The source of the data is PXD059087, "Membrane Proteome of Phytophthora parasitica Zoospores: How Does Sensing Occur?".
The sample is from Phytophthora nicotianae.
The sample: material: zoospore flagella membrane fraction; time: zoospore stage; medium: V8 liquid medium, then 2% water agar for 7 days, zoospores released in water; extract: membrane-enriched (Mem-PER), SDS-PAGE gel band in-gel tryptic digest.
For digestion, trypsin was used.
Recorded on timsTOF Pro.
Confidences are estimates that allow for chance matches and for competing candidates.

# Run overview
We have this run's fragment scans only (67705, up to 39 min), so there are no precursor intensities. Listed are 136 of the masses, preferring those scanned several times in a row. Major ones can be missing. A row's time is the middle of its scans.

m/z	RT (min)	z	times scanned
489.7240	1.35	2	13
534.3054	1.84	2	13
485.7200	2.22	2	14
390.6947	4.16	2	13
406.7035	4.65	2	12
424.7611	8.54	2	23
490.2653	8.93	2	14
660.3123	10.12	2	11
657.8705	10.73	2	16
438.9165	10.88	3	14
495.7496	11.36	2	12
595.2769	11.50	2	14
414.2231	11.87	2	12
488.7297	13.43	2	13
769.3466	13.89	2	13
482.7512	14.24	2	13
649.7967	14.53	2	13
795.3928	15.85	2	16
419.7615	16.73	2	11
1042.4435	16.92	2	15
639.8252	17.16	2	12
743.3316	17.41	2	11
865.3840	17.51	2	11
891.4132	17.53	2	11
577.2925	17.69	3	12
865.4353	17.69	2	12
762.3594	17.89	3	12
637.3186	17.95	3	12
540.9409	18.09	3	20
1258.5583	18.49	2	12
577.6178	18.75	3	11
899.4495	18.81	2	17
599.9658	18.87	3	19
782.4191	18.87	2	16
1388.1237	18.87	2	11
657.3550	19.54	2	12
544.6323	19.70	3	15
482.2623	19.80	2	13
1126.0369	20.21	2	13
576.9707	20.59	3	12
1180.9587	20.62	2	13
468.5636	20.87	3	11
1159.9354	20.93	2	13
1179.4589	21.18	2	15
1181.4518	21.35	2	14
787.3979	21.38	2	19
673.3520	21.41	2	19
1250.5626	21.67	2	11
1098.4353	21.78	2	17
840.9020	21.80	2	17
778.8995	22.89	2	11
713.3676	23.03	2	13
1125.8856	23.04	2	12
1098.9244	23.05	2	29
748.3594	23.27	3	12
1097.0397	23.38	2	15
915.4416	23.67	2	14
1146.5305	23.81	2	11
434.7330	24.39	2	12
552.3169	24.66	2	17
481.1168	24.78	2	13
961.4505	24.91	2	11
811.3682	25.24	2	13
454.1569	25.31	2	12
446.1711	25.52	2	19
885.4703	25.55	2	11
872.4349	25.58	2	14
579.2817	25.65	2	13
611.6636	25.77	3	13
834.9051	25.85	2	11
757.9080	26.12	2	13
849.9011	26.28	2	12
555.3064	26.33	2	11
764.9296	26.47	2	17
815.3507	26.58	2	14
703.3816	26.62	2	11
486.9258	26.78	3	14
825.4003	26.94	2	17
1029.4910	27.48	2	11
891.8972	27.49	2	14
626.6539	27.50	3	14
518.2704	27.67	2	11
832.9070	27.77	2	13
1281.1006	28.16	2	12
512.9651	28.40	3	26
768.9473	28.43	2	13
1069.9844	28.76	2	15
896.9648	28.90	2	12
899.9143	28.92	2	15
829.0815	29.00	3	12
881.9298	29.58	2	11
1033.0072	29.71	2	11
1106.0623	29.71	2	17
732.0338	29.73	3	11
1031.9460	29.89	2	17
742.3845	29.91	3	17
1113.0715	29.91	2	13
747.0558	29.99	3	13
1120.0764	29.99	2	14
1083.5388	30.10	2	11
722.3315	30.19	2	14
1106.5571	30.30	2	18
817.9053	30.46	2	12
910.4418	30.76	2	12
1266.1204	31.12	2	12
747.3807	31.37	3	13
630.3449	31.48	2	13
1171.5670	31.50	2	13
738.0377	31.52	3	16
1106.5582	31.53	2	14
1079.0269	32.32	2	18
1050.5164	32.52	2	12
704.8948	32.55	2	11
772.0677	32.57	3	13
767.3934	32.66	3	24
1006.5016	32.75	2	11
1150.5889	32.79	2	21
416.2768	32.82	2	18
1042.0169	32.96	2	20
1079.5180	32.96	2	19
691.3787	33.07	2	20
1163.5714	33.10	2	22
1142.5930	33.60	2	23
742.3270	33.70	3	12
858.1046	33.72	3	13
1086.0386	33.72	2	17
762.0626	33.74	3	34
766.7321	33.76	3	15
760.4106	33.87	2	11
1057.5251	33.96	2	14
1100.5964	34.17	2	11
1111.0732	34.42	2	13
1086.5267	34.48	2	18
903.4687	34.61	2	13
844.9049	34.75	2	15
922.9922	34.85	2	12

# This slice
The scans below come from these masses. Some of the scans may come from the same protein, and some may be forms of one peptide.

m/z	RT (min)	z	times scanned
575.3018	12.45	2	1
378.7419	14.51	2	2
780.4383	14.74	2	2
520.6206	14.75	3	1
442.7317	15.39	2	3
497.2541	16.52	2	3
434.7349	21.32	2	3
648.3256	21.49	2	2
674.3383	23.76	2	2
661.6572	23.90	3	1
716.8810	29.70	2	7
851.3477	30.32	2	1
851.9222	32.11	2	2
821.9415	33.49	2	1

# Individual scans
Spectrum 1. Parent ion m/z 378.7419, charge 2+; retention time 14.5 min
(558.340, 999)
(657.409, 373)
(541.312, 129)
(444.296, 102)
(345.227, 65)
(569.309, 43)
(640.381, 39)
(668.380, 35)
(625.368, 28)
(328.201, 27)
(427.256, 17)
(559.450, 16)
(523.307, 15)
Interpretation: VVNVLGR
Estimated probability: 0.99
Assignments:
- y5, 558.340
- y6, 657.409
- y5-NH3, 541.312
- y4, 444.296
- y3, 345.227
- y6-NH3, 640.381
- y3-NH3, 328.201

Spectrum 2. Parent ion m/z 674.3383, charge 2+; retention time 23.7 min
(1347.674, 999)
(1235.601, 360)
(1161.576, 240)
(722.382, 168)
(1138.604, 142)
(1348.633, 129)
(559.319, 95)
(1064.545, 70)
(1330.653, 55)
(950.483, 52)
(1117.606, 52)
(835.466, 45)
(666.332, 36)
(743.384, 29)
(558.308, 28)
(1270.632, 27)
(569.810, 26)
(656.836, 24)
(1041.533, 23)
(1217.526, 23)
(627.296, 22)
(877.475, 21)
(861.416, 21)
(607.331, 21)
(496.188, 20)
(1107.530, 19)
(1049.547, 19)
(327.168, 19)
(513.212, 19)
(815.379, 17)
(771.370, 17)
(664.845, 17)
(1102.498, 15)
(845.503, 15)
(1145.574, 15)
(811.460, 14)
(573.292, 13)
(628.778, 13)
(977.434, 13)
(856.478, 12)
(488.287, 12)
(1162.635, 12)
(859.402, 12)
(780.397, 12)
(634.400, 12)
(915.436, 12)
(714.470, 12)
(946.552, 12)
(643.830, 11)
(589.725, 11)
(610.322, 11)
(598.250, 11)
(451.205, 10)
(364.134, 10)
Interpretation: WPNDIYANQVK
Estimated probability: 0.99
Assignments:
- prec, 1347.674
- y10, 1161.576
- y6, 722.382
- y5, 559.319
- y9, 1064.545
- y8, 950.483
- y7, 835.466
- b4-NH3, 496.188
- b4, 513.212
- b9, 1102.498
- y4, 488.287

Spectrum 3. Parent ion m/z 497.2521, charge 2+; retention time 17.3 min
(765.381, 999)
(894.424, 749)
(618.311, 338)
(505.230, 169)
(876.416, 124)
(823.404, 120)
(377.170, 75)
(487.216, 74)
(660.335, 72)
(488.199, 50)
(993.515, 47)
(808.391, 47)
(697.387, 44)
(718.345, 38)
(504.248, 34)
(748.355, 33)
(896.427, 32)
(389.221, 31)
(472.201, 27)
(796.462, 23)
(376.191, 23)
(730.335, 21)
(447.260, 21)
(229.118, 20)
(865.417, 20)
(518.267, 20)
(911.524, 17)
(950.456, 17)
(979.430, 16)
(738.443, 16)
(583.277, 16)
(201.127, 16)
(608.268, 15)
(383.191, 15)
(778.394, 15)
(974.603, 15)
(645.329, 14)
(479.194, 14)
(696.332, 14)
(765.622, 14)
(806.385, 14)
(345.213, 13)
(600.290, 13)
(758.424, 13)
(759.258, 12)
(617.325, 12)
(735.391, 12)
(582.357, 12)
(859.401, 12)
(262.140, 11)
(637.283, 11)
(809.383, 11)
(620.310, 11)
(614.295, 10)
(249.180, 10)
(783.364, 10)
Interpretation: VEFLQDDK
Estimated probability: 0.99
Assignments:
- y6, 765.381
- y7, 894.424
- y5, 618.311
- y4, 505.230
- y7-H2O, 876.416
- y3, 377.170
- y4-H2O, 487.216
- y4-NH3, 488.199
- int FLQD, 504.248
- y6-NH3, 748.355
- int FLQ, 389.221
- b3, 376.191
- b2, 229.118
- a2, 201.127
- y6^2, 383.191
- y5-H2O, 600.290
- b5, 617.325
- y2, 262.140

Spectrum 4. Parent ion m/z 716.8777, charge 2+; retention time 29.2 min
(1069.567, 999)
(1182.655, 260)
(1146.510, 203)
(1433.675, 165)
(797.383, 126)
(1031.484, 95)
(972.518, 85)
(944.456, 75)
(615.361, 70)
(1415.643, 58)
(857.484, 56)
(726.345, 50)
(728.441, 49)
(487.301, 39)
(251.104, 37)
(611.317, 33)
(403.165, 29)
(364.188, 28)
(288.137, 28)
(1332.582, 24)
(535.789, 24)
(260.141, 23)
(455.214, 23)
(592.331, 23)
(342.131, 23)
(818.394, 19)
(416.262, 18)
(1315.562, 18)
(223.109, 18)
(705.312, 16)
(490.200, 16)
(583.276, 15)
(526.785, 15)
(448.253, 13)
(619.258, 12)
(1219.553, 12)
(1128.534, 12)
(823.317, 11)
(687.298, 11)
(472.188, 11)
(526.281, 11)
Interpretation: SYLPDEIQAIQR
Estimated probability: 0.99
Assignments:
- y9, 1069.567
- y10, 1182.655
- y8, 972.518
- y5, 615.361
- y7, 857.484
- y6, 728.441
- y4, 487.301
- b2, 251.104
- b3, 364.188
- int LPDE, 455.214
- int PDE, 342.131
- b7, 818.394
- y3, 416.262
- a2, 223.109
- b6, 705.312
- int PDEIQ, 583.276
- b6-H2O, 687.298
- y9-H2O^2, 526.281

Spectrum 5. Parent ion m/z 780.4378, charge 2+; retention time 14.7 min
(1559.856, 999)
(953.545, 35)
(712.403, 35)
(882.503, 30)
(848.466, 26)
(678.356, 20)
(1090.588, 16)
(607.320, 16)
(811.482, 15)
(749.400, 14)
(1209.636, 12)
Interpretation: AVEAVHAAVPGSAGPVK
Estimated probability: 0.90
Assignments:
- prec, 1559.856
- y11, 953.545
- y8, 712.403
- y10, 882.503
- b9, 848.466
- b7, 678.356
- y12, 1090.588
- b6, 607.320
- y9, 811.482
- b8, 749.400

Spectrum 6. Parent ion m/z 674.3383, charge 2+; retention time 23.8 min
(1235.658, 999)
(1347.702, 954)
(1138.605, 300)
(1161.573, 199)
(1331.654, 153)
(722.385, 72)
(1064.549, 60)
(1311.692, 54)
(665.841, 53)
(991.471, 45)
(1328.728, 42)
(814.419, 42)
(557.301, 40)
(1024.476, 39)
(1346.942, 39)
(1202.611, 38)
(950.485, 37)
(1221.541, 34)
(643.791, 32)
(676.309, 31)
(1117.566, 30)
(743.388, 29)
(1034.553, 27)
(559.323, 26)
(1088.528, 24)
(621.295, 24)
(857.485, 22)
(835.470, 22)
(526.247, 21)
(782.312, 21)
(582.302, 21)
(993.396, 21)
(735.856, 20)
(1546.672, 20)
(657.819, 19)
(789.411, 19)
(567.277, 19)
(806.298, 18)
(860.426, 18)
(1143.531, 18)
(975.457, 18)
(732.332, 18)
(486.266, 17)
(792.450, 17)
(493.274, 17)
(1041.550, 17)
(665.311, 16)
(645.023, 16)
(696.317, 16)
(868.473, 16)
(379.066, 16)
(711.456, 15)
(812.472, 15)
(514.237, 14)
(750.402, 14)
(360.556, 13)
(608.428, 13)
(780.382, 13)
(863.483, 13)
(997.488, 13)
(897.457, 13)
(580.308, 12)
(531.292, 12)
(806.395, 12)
Same precursor as scan 2 and at about the same time. The peaks in common include scan 2's y5, y6, y7, y8, y9 and y10.
Interpretation: WPNDIYANQVK
Estimated probability: 0.90
Assignments:
- y10, 1161.573
- y6, 722.385
- y9, 1064.549
- y8, 950.485
- y5, 559.323
- y7, 835.470
Looks chimeric with: IPPGQLWAGNPAK, charge 2, m/z 674.87; its peaks: y5 486.266, y7 743.388, b8 863.483, y10 1041.550, y11 1138.605, y12 1235.658

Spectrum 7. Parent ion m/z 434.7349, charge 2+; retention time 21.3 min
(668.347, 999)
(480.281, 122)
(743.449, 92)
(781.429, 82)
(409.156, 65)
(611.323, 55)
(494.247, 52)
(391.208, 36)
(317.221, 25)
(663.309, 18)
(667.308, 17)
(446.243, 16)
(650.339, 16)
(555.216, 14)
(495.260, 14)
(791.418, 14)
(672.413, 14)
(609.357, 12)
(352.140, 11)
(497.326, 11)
Interpretation: SLGMYGLK
Estimated probability: 0.99
Assignments:
- y6, 668.347
- y4, 480.281
- y7, 781.429
- int GMYG, 409.156
- y5, 611.323
- y3, 317.221

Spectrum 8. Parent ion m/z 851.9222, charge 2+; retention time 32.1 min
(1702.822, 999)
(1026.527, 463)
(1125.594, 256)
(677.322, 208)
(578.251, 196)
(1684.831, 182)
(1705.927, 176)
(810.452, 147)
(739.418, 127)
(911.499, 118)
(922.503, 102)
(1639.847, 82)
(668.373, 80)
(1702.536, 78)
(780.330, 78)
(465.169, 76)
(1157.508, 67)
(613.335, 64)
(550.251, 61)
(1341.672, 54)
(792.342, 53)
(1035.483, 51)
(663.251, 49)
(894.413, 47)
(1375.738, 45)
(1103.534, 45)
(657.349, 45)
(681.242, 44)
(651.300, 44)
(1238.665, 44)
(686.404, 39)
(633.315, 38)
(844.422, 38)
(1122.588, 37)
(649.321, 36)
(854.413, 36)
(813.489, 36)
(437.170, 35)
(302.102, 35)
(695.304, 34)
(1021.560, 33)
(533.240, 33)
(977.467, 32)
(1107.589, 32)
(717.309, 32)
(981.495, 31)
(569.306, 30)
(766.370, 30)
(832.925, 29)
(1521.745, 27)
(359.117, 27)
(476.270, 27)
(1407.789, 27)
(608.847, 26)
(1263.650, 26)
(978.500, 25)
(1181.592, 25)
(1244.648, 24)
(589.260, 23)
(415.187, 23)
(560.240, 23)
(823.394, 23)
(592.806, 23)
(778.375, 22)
Interpretation: YDDALVDTAAVQTALH
Estimated probability: 0.99
Assignments:
- y10, 1026.527
- y11, 1125.594
- b6, 677.322
- b5, 578.251
- y8, 810.452
- y7, 739.418
- y9, 911.499
- y6, 668.373
- b4, 465.169
- a5, 550.251
- b7, 792.342
- b10, 1035.483
- y12, 1238.665
- a6, 649.321
- a4, 437.170
- int DDA, 302.102
- y11-H2O, 1107.589
- y5, 569.306
- y15-H2O, 1521.745
- int DDAL, 415.187
- b5-H2O, 560.240

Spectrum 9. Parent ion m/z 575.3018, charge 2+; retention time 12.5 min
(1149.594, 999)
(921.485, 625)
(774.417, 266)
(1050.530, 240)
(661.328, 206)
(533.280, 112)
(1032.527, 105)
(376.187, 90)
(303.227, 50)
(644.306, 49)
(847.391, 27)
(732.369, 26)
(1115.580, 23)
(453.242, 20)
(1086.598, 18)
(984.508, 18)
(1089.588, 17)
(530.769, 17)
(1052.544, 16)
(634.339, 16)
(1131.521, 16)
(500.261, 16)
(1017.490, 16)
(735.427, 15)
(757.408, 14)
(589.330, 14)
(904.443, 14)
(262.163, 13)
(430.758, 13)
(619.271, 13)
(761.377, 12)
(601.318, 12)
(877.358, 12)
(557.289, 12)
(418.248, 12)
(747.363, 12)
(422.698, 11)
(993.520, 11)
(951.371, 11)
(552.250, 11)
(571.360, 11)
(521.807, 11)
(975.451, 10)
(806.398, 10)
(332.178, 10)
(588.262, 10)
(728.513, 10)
Against scan 3, this peptide measures about 156.10 Da heavier. Recurring here: scan 3's b3. Moved by the same mass: scan 3's y2 to 418.248 (y3 here), y3 to 533.280 (y4 here), y4 to 661.328 (y5 here), y5 to 774.417 (y6 here), y6 to 921.485 (y7 here).
Interpretation: VEFLQDDKR
Estimated probability: 0.99
Assignments:
- prec, 1149.594
- y7, 921.485
- y6, 774.417
- y8, 1050.530
- y5, 661.328
- y4, 533.280
- y8-H2O, 1032.527
- b3, 376.187
- y5-NH3, 644.306
- b7, 847.391
- b6, 732.369
- y7-NH3, 904.443
- y3, 418.248

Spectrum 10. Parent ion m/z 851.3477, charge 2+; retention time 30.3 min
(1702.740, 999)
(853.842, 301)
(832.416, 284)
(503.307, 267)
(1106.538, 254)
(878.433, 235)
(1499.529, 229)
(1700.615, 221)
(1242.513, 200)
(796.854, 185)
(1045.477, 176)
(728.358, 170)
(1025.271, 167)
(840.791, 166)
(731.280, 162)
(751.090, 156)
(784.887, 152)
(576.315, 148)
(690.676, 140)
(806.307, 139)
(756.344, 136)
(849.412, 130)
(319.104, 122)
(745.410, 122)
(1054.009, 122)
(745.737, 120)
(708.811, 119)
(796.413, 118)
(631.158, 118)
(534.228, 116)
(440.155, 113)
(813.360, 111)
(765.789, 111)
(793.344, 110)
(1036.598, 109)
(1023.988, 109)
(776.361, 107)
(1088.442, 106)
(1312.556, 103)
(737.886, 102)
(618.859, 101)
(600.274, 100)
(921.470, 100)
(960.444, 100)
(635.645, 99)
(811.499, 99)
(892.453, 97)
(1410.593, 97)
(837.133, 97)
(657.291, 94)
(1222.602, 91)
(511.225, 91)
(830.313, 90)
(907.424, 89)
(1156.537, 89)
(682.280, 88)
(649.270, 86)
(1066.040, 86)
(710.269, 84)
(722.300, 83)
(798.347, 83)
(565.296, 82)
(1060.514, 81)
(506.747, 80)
Interpretation: none found

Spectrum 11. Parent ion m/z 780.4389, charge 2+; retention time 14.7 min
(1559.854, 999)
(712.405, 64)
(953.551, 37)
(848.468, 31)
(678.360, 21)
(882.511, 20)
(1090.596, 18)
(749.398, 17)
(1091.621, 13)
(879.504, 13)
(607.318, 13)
The same precursor as scan 5 and at about the same time. The peaks in common include that scan's b6, b7, b8, b9, y8, y10, y11 and y12.
Interpretation: AVEAVHAAVPGSAGPVK
Estimated probability: 0.90
Assignments:
- prec, 1559.854
- y8, 712.405
- y11, 953.551
- b9, 848.468
- b7, 678.360
- y10, 882.511
- y12, 1090.596
- b8, 749.398
- b6, 607.318

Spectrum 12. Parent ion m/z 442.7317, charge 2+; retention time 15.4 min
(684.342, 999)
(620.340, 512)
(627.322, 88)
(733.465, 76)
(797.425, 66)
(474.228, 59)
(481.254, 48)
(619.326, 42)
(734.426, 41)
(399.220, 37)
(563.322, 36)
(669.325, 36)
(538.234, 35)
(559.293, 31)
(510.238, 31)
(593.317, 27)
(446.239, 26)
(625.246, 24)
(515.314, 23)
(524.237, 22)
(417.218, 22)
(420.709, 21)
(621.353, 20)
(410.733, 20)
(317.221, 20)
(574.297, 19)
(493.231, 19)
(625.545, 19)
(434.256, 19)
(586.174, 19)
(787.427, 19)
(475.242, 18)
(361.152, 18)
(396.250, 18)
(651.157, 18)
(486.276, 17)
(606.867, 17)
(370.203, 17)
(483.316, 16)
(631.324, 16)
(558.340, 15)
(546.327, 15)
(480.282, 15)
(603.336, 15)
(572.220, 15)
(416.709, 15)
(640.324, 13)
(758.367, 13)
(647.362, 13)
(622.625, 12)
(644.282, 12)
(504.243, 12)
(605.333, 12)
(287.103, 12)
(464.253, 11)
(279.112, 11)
Compared with scan 7, the neutral mass is about 15.99 Da heavier. Shared peaks include scan 7's y3 and y4. Moved by the same mass: scan 7's y5 to 627.322, y6 to 684.342, y7 to 797.425.
Interpretation: SLGM(ox)YGLK
Estimated probability: 0.98
Assignments:
- y6, 684.342
- y6-CH4SO, 620.340
- y5, 627.322
- y7, 797.425
- y7^2, 399.220
- y5-CH4SO, 563.322
- prec-CH4SO^2, 410.733
- y3, 317.221
- y4, 480.282

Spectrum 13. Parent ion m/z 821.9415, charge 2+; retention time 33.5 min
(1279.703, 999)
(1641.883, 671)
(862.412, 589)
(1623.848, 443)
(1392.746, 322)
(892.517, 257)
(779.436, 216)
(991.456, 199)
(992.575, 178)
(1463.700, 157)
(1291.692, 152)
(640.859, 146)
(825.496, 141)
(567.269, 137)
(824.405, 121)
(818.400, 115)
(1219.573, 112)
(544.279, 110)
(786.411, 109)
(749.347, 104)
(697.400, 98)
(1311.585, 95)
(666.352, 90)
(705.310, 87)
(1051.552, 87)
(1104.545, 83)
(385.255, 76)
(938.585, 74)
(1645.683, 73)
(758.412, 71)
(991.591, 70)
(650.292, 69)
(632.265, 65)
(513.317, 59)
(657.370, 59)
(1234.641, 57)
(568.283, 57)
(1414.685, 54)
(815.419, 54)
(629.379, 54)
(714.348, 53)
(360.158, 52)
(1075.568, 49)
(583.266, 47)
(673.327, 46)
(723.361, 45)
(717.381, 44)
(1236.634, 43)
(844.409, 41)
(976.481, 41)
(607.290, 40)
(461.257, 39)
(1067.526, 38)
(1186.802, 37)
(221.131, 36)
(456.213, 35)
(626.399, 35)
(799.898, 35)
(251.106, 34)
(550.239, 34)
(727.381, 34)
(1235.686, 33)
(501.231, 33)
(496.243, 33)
Compared with scan 4, the neutral mass is about 210.13 Da heavier. Recurring here: scan 4's b2, b6 and b7. Shifted by that mass: that scan's y3 to 626.399 (y5 here), y5 to 825.496 (y7 here), y6 to 938.585 (y8 here), y9 to 1279.703 (y11 here).
Interpretation: SYLPDEIQAIQRPL
Estimated probability: 0.99
Assignments:
- y11, 1279.703
- y7, 825.496
- b7, 818.400
- b6, 705.310
- y3, 385.255
- y8, 938.585
- y4, 513.317
- y5, 626.399
- b2, 251.106

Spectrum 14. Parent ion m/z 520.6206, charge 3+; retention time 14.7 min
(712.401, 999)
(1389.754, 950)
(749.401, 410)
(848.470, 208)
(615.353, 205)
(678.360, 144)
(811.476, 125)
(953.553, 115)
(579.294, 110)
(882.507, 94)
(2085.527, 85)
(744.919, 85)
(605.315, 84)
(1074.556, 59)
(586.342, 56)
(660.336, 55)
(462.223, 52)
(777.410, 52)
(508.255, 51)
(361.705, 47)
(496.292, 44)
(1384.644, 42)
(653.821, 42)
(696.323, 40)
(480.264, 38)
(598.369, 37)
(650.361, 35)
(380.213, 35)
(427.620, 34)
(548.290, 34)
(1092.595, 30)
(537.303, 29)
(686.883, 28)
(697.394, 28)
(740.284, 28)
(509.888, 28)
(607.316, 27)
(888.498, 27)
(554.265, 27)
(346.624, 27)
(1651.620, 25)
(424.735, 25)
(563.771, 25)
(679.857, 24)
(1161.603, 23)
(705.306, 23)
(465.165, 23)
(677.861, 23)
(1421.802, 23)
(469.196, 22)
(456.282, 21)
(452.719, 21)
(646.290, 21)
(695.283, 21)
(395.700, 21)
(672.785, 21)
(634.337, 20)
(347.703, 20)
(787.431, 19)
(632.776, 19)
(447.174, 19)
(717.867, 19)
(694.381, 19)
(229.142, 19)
The same neutral mass as scan 5, in a different charge state and at about the same time. Shared peaks include that scan's b6, b7, b8, b9, y8, y9, y10 and y11.
Interpretation: AVEAVHAAVPGSAGPVK
Estimated probability: 0.85
Assignments:
- y8, 712.401
- y15, 1389.754
- b8, 749.401
- b9, 848.470
- y7, 615.353
- b7, 678.360
- y9, 811.476
- y11, 953.553
- y10, 882.507
- y16^2, 744.919
- y13-H2O^2, 586.342
- b7-H2O, 660.336
- y12-NH3^2, 537.303
- b6, 607.316
- b9^2, 424.735
- y8-H2O^2, 347.703
- y8-H2O, 694.381

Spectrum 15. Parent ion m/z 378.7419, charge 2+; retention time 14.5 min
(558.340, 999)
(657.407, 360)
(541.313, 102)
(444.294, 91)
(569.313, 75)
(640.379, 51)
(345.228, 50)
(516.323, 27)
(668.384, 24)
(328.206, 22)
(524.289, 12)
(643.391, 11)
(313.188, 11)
Same precursor as scan 1 and at about the same time. Shared peaks include that scan's y3, y4, y5 and y6.
Interpretation: VVNVLGR
Estimated probability: 0.99
Assignments:
- y5, 558.340
- y6, 657.407
- y5-NH3, 541.313
- y4, 444.294
- y6-NH3, 640.379
- y3, 345.228
- b3, 313.188

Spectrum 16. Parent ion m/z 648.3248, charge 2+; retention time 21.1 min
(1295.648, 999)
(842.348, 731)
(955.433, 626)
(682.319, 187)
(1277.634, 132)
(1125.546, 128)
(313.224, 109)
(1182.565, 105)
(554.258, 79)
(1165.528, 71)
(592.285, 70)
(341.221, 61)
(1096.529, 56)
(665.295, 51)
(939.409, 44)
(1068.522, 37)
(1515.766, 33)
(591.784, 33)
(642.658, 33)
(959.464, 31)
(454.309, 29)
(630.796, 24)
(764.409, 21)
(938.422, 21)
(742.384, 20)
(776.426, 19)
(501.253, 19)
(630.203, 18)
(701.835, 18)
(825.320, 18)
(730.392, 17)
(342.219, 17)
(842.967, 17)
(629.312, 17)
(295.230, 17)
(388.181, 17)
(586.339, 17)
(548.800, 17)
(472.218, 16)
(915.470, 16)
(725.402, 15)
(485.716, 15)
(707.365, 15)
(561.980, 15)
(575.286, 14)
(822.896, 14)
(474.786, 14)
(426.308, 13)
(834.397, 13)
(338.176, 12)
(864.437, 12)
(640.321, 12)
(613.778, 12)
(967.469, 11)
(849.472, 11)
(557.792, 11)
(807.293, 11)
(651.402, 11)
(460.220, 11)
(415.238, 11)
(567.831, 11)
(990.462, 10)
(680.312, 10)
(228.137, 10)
Interpretation: IGGILC(cam)QSEYR
Estimated probability: 0.99
Assignments:
- prec, 1295.648
- y6, 842.348
- y7, 955.433
- y5, 682.319
- y9, 1125.546
- a4, 313.224
- y10, 1182.565
- y4, 554.258
- y10-NH3, 1165.528
- b4, 341.221
- y5-NH3, 665.295
- y8, 1068.522
- y10^2, 591.784
- b5, 454.309
- y7-NH3, 938.422
- b7, 742.384
- y6-NH3, 825.320
- a5, 426.308
- b3, 228.137

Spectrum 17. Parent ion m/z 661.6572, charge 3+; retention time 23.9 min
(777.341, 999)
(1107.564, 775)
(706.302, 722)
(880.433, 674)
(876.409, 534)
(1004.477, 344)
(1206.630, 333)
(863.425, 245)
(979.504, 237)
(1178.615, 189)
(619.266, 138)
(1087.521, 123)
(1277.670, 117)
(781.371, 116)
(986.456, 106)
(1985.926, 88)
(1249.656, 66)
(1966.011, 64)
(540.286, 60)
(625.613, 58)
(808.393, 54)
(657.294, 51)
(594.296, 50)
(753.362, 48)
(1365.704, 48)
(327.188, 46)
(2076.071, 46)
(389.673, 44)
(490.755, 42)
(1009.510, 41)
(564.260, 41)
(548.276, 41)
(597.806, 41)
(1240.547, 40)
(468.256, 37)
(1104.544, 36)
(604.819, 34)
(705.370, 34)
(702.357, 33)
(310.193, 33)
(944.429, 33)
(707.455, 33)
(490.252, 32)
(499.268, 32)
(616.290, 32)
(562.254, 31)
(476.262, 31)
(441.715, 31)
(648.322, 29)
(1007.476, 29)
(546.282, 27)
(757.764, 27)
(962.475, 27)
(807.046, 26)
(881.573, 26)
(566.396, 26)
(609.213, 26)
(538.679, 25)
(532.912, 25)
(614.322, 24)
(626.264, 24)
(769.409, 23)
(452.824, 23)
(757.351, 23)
Interpretation: WLHTDQVVQVASGDDAGGK
Estimated probability: 0.90
Assignments:
- y9, 777.341
- b9, 1107.564
- y8, 706.302
- b7, 880.433
- y10, 876.409
- y11, 1004.477
- b10, 1206.630
- b8, 979.504
- y7, 619.266
- b11, 1277.670
- b6, 781.371
- y11-H2O, 986.456
- b13-H2O^2, 702.357
- b8^2, 490.252
- y6, 562.254
- b8-NH3, 962.475

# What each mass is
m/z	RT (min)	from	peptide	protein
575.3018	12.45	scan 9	VEFLQDDKR	KATNAL2
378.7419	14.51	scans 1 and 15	VVNVLGR	KATNAL2
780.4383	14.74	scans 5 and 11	AVEAVHAAVPGSAGPVK	Large ribosomal subunit protein uL1c (A0A0W8E0Q4)
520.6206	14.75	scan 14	AVEAVHAAVPGSAGPVK	Large ribosomal subunit protein uL1c (A0A0W8E0Q4)
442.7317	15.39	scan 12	SLGM(ox)YGLK	Complex III subunit VII (A0A0W8D1U8)
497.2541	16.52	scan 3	VEFLQDDK	KATNAL2
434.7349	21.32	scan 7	SLGMYGLK	Complex III subunit VII (A0A0W8D1U8)
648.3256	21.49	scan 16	IGGILC(cam)QSEYR	Large ribosomal subunit protein uL1c (A0A0W8E0Q4)
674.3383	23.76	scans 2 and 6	WPNDIYANQVK	Large ribosomal subunit protein uL1c (A0A0W8E0Q4)
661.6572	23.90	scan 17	WLHTDQVVQVASGDDAGGK	Large ribosomal subunit protein uL1c (A0A0W8E0Q4)
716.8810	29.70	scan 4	SYLPDEIQAIQR	Complex III subunit VII (A0A0W8D1U8)
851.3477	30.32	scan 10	no label	-
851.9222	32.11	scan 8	YDDALVDTAAVQTALH	Complex III subunit VII (A0A0W8D1U8)
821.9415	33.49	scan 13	SYLPDEIQAIQRPL	Complex III subunit VII (A0A0W8D1U8)

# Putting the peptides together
- Scans 1, 3, 9 and 15: 3 peptides of Katanin p60 ATPase-containing subunit A-like 2 (KATNAL2, A0A0W8AXZ7). These scans cover residues 574-580 and 592-600 of its 629 residues.
- Scans 2, 5, 6, 11, 14, 16 and 17: 4 peptides of Large ribosomal subunit protein uL1c (AM587_10004831, A0A0W8E0Q4). These scans cover residues 415-431, 434-455 and 527-545 of its 590 residues.
- Scans 4, 7, 8, 12 and 13: 4 peptides of Complex III subunit VII (AM587_10016871, A0A0W8D1U8). These scans cover residues 18-41 and 66-79 of its 344 residues.